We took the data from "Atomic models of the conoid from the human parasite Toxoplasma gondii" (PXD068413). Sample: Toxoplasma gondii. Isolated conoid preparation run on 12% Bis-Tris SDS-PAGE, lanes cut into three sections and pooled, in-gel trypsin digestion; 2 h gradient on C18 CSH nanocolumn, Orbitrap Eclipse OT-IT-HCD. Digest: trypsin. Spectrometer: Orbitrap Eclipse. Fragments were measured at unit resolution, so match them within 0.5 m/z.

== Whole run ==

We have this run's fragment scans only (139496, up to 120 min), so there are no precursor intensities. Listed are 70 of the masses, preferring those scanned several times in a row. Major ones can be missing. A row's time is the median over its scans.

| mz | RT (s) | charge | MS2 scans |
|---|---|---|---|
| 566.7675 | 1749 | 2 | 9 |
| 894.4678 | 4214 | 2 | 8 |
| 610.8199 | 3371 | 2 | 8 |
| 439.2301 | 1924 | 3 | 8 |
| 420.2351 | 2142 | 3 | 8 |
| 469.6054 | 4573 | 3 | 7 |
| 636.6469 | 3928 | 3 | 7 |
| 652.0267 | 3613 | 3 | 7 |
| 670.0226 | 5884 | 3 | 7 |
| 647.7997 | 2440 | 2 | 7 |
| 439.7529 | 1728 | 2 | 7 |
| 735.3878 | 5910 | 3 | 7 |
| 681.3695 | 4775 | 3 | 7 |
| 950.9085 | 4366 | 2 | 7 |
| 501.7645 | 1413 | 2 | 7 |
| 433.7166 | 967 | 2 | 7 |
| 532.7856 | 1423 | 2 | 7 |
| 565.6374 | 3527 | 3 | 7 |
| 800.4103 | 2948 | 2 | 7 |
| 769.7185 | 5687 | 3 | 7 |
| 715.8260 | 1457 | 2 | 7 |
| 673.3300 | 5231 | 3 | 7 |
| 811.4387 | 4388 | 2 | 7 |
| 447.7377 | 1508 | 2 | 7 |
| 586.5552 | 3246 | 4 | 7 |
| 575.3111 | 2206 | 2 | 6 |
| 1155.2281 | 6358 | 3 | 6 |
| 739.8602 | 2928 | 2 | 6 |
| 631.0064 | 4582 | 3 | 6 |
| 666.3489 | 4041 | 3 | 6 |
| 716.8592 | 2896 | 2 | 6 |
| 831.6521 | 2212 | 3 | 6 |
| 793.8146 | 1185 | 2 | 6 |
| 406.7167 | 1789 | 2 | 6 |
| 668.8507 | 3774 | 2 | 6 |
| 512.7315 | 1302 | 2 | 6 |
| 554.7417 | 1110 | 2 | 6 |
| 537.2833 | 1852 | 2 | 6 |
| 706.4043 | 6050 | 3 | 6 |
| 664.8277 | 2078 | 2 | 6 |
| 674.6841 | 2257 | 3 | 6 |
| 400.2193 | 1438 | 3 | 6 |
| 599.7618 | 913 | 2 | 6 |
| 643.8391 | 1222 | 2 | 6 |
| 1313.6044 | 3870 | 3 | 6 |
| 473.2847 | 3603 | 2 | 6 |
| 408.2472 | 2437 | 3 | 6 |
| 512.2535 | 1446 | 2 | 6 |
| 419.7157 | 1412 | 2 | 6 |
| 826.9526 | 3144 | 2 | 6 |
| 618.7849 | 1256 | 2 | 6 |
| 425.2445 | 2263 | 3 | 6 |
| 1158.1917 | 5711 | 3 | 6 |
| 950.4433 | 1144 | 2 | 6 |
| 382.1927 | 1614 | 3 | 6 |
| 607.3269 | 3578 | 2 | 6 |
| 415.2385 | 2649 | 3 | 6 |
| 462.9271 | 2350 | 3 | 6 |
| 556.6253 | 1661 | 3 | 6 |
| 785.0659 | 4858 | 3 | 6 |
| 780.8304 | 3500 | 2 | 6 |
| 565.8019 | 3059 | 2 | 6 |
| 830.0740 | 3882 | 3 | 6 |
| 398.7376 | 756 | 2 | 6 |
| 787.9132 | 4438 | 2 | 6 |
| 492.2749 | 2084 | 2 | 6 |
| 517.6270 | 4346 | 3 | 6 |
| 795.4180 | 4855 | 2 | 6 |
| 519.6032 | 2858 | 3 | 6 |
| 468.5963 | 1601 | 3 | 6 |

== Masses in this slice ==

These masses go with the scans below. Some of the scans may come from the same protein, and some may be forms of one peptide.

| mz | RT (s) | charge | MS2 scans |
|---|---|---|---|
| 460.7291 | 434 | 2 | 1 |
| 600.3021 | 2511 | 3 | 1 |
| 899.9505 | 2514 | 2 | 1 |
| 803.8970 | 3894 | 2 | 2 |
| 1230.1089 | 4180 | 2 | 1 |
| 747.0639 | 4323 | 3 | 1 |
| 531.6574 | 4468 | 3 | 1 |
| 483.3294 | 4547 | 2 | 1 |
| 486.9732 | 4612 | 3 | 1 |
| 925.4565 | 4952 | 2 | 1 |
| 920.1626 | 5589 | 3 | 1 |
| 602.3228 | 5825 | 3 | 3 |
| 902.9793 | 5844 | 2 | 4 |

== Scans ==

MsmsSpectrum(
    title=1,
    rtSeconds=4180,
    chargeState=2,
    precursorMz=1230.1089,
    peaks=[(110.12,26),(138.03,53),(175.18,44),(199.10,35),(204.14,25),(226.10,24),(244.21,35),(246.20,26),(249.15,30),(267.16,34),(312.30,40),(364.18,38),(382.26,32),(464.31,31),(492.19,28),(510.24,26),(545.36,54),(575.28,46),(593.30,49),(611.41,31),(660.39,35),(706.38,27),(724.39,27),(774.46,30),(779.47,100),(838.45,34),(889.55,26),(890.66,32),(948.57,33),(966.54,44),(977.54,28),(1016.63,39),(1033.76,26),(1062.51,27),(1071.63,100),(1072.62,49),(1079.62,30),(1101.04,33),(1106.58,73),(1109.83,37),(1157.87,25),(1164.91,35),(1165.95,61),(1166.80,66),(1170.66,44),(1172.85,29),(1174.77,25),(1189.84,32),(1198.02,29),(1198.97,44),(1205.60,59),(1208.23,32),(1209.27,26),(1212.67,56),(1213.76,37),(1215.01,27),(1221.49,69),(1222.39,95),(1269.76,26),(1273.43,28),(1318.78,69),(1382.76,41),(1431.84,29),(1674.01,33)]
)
Matches:
* TPLLGSGSGTGSSGAGTPSLNDLGEAR (strong, 90%)
Ions assigned: 175.18 (y1), 246.20 (y2), 545.36 (y5), 660.39 (y6), 774.46 (y7), 1071.63 (y10), 1172.85 (y11), 199.10 (b2), 312.30 (b3), 464.31 (b5-H2O), 1269.76 (b16-H2O), 1212.67 (b15-H2O or y12-NH3), 1221.49 (precursor-H2O(2+)), 1072.62 (y10 M+1)

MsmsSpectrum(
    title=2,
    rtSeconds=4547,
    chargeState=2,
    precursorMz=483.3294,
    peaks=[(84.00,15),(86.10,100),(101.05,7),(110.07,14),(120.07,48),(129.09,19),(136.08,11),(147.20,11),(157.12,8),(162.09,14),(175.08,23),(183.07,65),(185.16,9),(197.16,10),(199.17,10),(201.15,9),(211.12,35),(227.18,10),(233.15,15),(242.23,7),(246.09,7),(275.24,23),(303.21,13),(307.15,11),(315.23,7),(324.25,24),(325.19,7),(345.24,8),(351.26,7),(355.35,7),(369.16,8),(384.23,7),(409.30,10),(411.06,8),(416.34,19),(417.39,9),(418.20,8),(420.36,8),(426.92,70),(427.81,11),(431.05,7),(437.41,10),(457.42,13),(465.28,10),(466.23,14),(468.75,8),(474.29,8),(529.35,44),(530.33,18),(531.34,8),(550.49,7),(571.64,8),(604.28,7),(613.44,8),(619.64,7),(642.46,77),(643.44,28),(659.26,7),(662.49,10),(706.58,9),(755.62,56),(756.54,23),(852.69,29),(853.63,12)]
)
Matches:
* LPLLLLQR (very strong, 99%)
Ions assigned: 175.08 (y1), 303.21 (y2), 416.34 (y3), 529.35 (y4), 642.46 (y5), 755.62 (y6), 852.69 (y7), 426.92 (y7(2+)), 211.12 (b2), 324.25 (b3), 437.41 (b4), 550.49 (b5), 157.12 (y1-H2O), 420.36 (b4-NH3), 183.07 (a2), 409.30 (a4), 474.29 (precursor-H2O(2+)), 530.33 (y4 M+1), 643.44 (y5 M+1), 756.54 (y6 M+1), 853.63 (y7 M+1)

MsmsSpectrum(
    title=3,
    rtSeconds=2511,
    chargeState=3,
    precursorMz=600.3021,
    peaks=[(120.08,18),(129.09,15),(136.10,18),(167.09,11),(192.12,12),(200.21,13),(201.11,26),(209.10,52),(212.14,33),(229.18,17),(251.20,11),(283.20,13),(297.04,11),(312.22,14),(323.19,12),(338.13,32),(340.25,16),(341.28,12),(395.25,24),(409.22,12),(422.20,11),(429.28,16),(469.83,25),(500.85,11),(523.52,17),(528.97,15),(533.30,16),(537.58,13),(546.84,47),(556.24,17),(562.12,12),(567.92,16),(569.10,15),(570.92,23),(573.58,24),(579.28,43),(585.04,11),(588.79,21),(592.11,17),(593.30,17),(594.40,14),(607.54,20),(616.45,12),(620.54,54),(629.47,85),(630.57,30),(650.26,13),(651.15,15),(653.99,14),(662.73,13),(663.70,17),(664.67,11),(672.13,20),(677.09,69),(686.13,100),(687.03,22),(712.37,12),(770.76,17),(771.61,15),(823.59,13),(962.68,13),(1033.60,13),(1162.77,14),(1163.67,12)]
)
Matches:
* AHEAYM(+15.99)ARPLTLPNQA (strong, 90%)
Ions assigned: 429.28 (y4), 209.10 (b2), 338.13 (b3), 409.22 (b4), 579.28 (b10(2+)), 629.47 (b11(2+)), 686.13 (b12(2+)), 201.11 (y2-NH3), 620.54 (b11-H2O(2+)), 677.09 (b12-H2O(2+)), 136.10 (imm(Y))

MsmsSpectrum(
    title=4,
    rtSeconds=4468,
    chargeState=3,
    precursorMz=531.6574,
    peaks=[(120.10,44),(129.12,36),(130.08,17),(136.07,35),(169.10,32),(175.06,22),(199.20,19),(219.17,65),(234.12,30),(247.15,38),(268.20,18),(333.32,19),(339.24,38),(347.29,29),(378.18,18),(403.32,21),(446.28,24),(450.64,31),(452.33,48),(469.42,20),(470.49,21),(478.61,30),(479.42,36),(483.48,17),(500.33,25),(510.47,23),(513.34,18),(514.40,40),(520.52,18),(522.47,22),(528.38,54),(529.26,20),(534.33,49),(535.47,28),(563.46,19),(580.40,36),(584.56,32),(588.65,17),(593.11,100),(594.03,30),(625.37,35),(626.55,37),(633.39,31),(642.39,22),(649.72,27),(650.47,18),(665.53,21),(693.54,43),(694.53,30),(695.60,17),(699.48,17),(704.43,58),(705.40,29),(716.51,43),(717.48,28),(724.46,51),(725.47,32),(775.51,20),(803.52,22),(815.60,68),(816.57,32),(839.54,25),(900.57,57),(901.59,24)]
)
Matches:
* KLPLQIPVAVGC(+57.02)IGK (very strong, 99%)
Ions assigned: 534.33 (y5), 633.39 (y6), 704.43 (y7), 803.52 (y8), 900.57 (y9), 450.64 (y9(2+)), 339.24 (b3), 452.33 (b4), 580.40 (b5), 693.54 (b6), 347.29 (b6(2+)), 129.12 (y1-H2O), 665.53 (a6), 705.40 (y7 M+1), 901.59 (y9 M+1)

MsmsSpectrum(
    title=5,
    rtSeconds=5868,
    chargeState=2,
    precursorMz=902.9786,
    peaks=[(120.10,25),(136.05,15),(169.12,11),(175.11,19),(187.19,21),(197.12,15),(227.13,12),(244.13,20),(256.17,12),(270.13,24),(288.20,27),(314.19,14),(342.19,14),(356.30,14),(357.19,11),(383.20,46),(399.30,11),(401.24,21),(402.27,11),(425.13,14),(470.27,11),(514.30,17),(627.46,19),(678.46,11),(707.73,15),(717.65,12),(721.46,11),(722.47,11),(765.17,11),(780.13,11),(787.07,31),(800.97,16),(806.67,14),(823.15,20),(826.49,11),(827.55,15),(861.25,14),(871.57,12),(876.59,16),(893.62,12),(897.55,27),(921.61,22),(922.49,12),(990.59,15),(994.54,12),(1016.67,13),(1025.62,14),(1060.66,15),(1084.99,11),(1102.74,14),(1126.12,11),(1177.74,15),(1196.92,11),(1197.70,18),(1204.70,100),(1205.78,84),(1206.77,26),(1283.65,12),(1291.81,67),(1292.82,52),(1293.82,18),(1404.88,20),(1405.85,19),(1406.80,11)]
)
Matches:
* DATLLSPADSLFSLQAR (very strong, 99%)
Ions assigned: 175.11 (y1), 721.46 (y6), 921.61 (y8), 1204.70 (y11), 1291.81 (y12), 1404.88 (y13), 187.19 (b2), 288.20 (b3), 401.24 (b4), 514.30 (b5), 356.30 (y3-H2O), 169.12 (b2-H2O), 270.13 (b3-H2O), 383.20 (b4-H2O), 120.10 (imm(F)), 922.49 (y8 M+1), 1205.78 (y11 M+1), 1292.82 (y12 M+1), 1405.85 (y13 M+1)

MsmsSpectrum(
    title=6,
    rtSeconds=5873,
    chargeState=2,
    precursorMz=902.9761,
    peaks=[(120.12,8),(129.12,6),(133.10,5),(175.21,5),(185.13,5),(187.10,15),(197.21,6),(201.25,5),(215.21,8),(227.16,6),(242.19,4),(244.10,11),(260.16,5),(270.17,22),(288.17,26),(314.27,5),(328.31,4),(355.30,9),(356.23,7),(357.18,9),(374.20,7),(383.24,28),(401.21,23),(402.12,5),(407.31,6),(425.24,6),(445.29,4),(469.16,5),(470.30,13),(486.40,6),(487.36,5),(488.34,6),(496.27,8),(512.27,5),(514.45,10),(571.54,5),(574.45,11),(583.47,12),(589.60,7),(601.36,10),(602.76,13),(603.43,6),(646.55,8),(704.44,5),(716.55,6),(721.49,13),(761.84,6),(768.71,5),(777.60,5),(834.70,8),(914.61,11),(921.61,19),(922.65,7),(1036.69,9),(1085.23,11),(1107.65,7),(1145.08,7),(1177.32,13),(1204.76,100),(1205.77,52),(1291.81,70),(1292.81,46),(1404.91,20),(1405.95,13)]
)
Same precursor as scan 5 and at about the same time. Recurring here: scan 5's b4, b5, y1, y6, y8, y11, y12 and y13.
Matches:
* DATLLSPADSLFSLQAR (very strong, 99%)
Ions assigned: 175.21 (y1), 374.20 (y3), 487.36 (y4), 574.45 (y5), 721.49 (y6), 834.70 (y7), 921.61 (y8), 1036.69 (y9), 1107.65 (y10), 1204.76 (y11), 1291.81 (y12), 646.55 (y12(2+)), 1404.91 (y13), 187.10 (b2), 288.17 (b3), 401.21 (b4), 514.45 (b5), 601.36 (b6), 470.30 (y4-NH3), 704.44 (y6-NH3), 270.17 (b3-H2O), 383.24 (b4-H2O), 496.27 (b5-H2O), 583.47 (b6-H2O), 260.16 (a3), 486.40 (a5), 120.12 (imm(F)), 402.12 (b4 M+1), 922.65 (y8 M+1), 1205.77 (y11 M+1), 1292.81 (y12 M+1), 1405.95 (y13 M+1)

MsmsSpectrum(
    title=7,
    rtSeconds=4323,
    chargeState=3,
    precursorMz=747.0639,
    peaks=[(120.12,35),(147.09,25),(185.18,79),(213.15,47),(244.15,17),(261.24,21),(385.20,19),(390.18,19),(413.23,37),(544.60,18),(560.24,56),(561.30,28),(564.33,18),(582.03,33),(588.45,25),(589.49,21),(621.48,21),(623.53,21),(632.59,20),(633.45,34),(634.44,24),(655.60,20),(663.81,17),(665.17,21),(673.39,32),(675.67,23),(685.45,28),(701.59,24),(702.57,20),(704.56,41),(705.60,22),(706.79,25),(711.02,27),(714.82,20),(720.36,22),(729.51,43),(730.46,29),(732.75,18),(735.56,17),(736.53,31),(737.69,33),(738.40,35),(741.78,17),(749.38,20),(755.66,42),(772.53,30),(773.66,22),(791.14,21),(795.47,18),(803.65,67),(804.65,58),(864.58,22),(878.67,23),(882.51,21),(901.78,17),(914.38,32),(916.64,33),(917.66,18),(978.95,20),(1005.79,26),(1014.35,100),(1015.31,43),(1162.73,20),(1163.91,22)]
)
Matches:
* VLAEAFVHNENNEAISLAAVK (very strong, 99%)
Ions assigned: 147.09 (y1), 588.45 (y6), 701.59 (y7), 772.53 (y8), 755.66 (y14(2+)), 878.67 (y16(2+)), 914.38 (y17(2+)), 978.95 (y18(2+)), 1014.35 (y19(2+)), 213.15 (b2), 413.23 (b4), 185.18 (a2), 385.20 (a4), 120.12 (imm(F))

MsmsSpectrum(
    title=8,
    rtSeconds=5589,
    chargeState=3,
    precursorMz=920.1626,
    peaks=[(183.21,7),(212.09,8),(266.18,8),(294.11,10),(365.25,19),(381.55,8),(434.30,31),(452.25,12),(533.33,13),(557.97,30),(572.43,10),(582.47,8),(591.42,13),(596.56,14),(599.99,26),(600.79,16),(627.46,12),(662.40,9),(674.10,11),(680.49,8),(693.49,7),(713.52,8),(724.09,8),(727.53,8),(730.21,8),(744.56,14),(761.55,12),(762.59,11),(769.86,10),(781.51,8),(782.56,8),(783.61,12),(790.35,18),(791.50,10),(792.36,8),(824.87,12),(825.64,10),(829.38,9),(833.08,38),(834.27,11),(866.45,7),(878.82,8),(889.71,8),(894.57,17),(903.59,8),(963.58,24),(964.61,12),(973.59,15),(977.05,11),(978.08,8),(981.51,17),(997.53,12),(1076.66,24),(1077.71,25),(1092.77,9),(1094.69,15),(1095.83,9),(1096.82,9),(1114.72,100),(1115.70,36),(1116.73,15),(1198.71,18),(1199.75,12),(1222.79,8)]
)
Matches:
* DPQLQQALSLPPVASVPNLGAATGASQK (strong, 90%)
Ions assigned: 591.42 (y6), 662.40 (y7), 790.35 (y9), 903.59 (y10), 1114.72 (y12), 557.97 (y12(2+)), 833.08 (y18(2+)), 889.71 (y19(2+)), 582.47 (b5), 781.51 (b7), 894.57 (b8), 981.51 (b9), 1094.69 (b10), 596.56 (b11(2+)), 730.21 (b14(2+)), 693.49 (b6-NH3), 963.58 (b9-H2O), 1076.66 (b10-H2O), 1077.71 (b10-NH3), 791.50 (y9 M+1), 1095.83 (b10 M+1), 1115.70 (y12 M+1)

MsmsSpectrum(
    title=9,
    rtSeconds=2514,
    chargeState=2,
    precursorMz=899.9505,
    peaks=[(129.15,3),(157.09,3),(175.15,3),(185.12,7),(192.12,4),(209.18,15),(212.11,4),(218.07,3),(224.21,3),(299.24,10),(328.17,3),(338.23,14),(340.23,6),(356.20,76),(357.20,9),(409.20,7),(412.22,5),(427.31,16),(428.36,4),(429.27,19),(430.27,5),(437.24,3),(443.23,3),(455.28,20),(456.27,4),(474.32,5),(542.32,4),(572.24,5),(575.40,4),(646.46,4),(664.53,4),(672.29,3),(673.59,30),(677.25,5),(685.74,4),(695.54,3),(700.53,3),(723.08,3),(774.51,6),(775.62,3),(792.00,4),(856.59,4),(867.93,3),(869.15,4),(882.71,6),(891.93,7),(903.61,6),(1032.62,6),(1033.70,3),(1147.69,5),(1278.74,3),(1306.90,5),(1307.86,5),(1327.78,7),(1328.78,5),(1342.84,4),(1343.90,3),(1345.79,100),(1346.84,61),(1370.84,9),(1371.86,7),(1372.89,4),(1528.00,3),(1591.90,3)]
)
Same neutral mass as scan 3, at another charge and at about the same time. The peaks in common include scan 3's b2, b3, b4 and y4.
Matches:
* AHEAYM(+15.99)ARPLTLPNQA (strong, 90%)
Ions assigned: 218.07 (y2), 429.27 (y4), 542.32 (y5), 209.18 (b2), 338.23 (b3), 409.20 (b4), 572.24 (b5), 1370.84 (b12), 412.22 (y4-NH3), 192.12 (b2-NH3), 1342.84 (a12), 430.27 (y4 M+1), 1371.86 (b12 M+1)

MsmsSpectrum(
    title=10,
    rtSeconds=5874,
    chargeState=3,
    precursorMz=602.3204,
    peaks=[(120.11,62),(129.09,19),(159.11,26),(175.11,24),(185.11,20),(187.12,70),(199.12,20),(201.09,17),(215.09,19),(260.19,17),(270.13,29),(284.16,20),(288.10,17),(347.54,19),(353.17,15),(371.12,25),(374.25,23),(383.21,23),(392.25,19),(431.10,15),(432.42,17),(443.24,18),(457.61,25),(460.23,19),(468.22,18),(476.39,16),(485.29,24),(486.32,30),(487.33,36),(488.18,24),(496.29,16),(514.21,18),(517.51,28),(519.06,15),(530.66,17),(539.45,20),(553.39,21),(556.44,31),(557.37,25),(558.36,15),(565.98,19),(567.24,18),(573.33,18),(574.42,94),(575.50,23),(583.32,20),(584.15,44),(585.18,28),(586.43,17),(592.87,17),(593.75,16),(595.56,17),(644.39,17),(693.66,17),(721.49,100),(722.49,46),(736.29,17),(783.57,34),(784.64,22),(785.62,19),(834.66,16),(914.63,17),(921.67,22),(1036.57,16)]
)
Same neutral mass as scan 6, at another charge and at about the same time. The peaks in common include that scan's y1, y3, y4, y5, y6, y7, y8 and y9.
Matches:
* DATLLSPADSLFSLQAR (very strong, 99%)
Ions assigned: 175.11 (y1), 374.25 (y3), 487.33 (y4), 574.42 (y5), 721.49 (y6), 834.66 (y7), 921.67 (y8), 1036.57 (y9), 519.06 (y9(2+)), 187.12 (b2), 288.10 (b3), 486.32 (b10(2+)), 270.13 (b3-H2O), 383.21 (b4-H2O), 496.29 (b5-H2O), 583.32 (b6-H2O), 159.11 (a2), 260.19 (a3), 573.33 (a6), 120.11 (imm(F)), 575.50 (y5 M+1), 722.49 (y6 M+1)

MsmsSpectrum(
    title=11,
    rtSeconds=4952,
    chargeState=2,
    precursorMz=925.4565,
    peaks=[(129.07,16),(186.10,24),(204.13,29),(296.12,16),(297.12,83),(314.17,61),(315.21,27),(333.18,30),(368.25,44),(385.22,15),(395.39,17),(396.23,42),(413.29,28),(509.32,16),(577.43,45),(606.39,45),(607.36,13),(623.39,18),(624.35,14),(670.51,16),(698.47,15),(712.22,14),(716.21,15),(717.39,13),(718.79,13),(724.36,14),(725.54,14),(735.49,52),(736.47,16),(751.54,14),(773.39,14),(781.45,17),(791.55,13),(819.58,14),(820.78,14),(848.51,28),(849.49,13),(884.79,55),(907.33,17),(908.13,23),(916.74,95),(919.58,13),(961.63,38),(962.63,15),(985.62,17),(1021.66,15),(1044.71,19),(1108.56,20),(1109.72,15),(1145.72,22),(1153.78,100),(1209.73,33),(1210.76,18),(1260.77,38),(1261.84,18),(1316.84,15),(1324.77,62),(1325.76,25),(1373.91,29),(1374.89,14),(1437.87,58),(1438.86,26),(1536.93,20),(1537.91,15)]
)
Matches:
* QGQVLDTM(+15.99)LLEC(+57.02)IEGK (very strong, 99%)
Ions assigned: 204.13 (y2), 333.18 (y3), 606.39 (y5), 735.49 (y6), 848.51 (y7), 961.63 (y8), 1108.56 (y9), 1209.73 (y10), 1324.77 (y11), 1437.87 (y12), 1536.93 (y13), 186.10 (b2), 314.17 (b3), 413.29 (b4), 129.07 (y1-H2O), 296.12 (b3-H2O), 297.12 (b3-NH3), 395.39 (b4-H2O), 396.23 (b4-NH3), 509.32 (b5-NH3), 623.39 (b6-H2O), 724.36 (b7-H2O), 725.54 (b7-NH3), 985.62 (b9-NH3), 385.22 (a4), 916.74 (precursor-H2O(2+)), 607.36 (y5 M+1), 736.47 (y6 M+1), 849.49 (y7 M+1), 962.63 (y8 M+1), 1109.72 (y9 M+1), 1210.76 (y10 M+1), 1325.76 (y11 M+1), 1438.86 (y12 M+1), 1537.91 (y13 M+1)

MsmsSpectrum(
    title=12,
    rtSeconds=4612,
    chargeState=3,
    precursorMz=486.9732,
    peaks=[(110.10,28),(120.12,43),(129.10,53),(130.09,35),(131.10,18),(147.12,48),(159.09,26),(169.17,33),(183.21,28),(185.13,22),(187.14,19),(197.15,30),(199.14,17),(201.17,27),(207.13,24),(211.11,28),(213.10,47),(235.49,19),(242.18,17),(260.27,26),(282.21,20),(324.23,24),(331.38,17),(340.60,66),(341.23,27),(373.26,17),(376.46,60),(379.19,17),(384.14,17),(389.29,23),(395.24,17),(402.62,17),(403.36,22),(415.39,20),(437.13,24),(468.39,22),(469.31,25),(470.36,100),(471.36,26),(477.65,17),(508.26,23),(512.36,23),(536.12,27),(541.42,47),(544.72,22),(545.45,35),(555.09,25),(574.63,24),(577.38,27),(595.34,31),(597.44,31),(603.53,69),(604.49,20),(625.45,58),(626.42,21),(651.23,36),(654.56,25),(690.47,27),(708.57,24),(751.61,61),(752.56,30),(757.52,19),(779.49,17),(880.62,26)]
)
Matches:
* ASLVHSLPLAPLLK (very strong, 99%)
Ions assigned: 147.12 (y1), 260.27 (y2), 373.26 (y3), 187.14 (y3(2+)), 470.36 (y4), 541.42 (y5), 654.56 (y6), 751.61 (y7), 376.46 (y7(2+)), 651.23 (y12(2+)), 159.09 (b2), 508.26 (b5), 595.34 (b6), 708.57 (b7), 403.36 (b8(2+)), 129.10 (y1-H2O), 242.18 (y2-H2O), 577.38 (b6-H2O), 110.10 (imm(H)), 471.36 (y4 M+1), 752.56 (y7 M+1)

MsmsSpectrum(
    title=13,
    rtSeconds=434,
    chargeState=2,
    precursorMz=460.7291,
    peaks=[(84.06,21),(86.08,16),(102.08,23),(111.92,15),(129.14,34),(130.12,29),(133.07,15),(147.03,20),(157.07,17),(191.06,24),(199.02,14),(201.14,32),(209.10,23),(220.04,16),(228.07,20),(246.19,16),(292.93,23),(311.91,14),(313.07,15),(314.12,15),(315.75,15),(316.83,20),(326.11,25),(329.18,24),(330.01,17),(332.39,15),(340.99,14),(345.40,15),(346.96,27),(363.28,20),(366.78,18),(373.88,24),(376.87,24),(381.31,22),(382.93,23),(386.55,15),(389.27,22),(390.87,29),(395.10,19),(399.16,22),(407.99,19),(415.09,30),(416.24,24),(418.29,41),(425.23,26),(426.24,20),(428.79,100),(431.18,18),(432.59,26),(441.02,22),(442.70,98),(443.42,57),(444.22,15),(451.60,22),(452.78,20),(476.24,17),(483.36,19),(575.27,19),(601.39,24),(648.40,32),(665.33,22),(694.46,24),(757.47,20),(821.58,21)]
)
Matches:
* VGVEGM(+15.99)NAK (very strong, 98%)
Ions assigned: 147.03 (y1), 332.39 (y3), 665.33 (y6), 382.93 (y7(2+)), 821.58 (y8), 157.07 (b2), 201.14 (y2-NH3), 129.14 (a2), 228.07 (a3), 451.60 (precursor-H2O(2+))

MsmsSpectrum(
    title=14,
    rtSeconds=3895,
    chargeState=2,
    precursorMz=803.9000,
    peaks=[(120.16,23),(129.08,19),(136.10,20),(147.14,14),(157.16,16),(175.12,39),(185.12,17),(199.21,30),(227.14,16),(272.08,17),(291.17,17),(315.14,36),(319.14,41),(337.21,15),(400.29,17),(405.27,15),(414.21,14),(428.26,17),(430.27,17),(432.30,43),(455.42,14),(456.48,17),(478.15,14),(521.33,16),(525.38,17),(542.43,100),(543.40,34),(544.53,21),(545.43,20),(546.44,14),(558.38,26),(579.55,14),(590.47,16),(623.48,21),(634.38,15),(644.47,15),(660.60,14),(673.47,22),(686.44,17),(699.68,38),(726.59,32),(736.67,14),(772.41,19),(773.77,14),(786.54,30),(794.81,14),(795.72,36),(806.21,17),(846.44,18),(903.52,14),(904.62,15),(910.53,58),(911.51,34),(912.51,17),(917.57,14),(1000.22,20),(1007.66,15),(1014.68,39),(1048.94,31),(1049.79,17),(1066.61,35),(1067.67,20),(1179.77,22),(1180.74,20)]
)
Matches: no reliable match

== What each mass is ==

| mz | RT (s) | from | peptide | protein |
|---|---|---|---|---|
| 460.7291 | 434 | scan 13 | VGVEGM(+15.99)NAK | U5 snRNP-associated subunit, putative (S8F2L2) |
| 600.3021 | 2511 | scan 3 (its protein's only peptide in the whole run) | AHEAYM(+15.99)ARPLTLPNQA | Transmembrane protein (S8GI79) (rests on one peptide) |
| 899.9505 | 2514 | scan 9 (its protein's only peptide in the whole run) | AHEAYM(+15.99)ARPLTLPNQA | Transmembrane protein (S8GI79) (rests on one peptide) |
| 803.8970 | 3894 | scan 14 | no label | - |
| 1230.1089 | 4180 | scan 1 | TPLLGSGSGTGSSGAGTPSLNDLGEAR | U5 snRNP-associated subunit, putative (S8F2L2) |
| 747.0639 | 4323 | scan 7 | VLAEAFVHNENNEAISLAAVK | U5 snRNP-associated subunit, putative (S8F2L2) |
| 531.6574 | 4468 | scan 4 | KLPLQIPVAVGC(+57.02)IGK | Aminopeptidase n, putative (S8EU57) |
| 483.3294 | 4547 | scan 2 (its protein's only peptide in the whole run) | LPLLLLQR | Protein kinase domain-containing protein (S8GJB9) (rests on one peptide) |
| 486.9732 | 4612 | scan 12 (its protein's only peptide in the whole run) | ASLVHSLPLAPLLK | Tetratricopeptide repeat-containing protein (S8F8F6) (rests on one peptide) |
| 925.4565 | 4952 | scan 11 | QGQVLDTM(+15.99)LLEC(+57.02)IEGK | Transmembrane protein (A0A125YXY5) |
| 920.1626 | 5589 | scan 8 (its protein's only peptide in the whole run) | DPQLQQALSLPPVASVPNLGAATGASQK | Proteophosphoglycan 5, related protein (A0A125YVH9) (rests on one peptide) |
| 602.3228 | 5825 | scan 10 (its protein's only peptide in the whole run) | DATLLSPADSLFSLQAR | Transmembrane protein (S8GN62) (rests on one peptide) |
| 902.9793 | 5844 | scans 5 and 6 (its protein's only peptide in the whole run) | DATLLSPADSLFSLQAR | Transmembrane protein (S8GN62) (rests on one peptide) |

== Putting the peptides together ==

- Scans 1, 7 and 13: 3 peptides of U5 snRNP-associated subunit, putative (TGME49_205220, S8F2L2). These scans cover residues 287-313, 598-606 and 696-716 of its 1113 residues.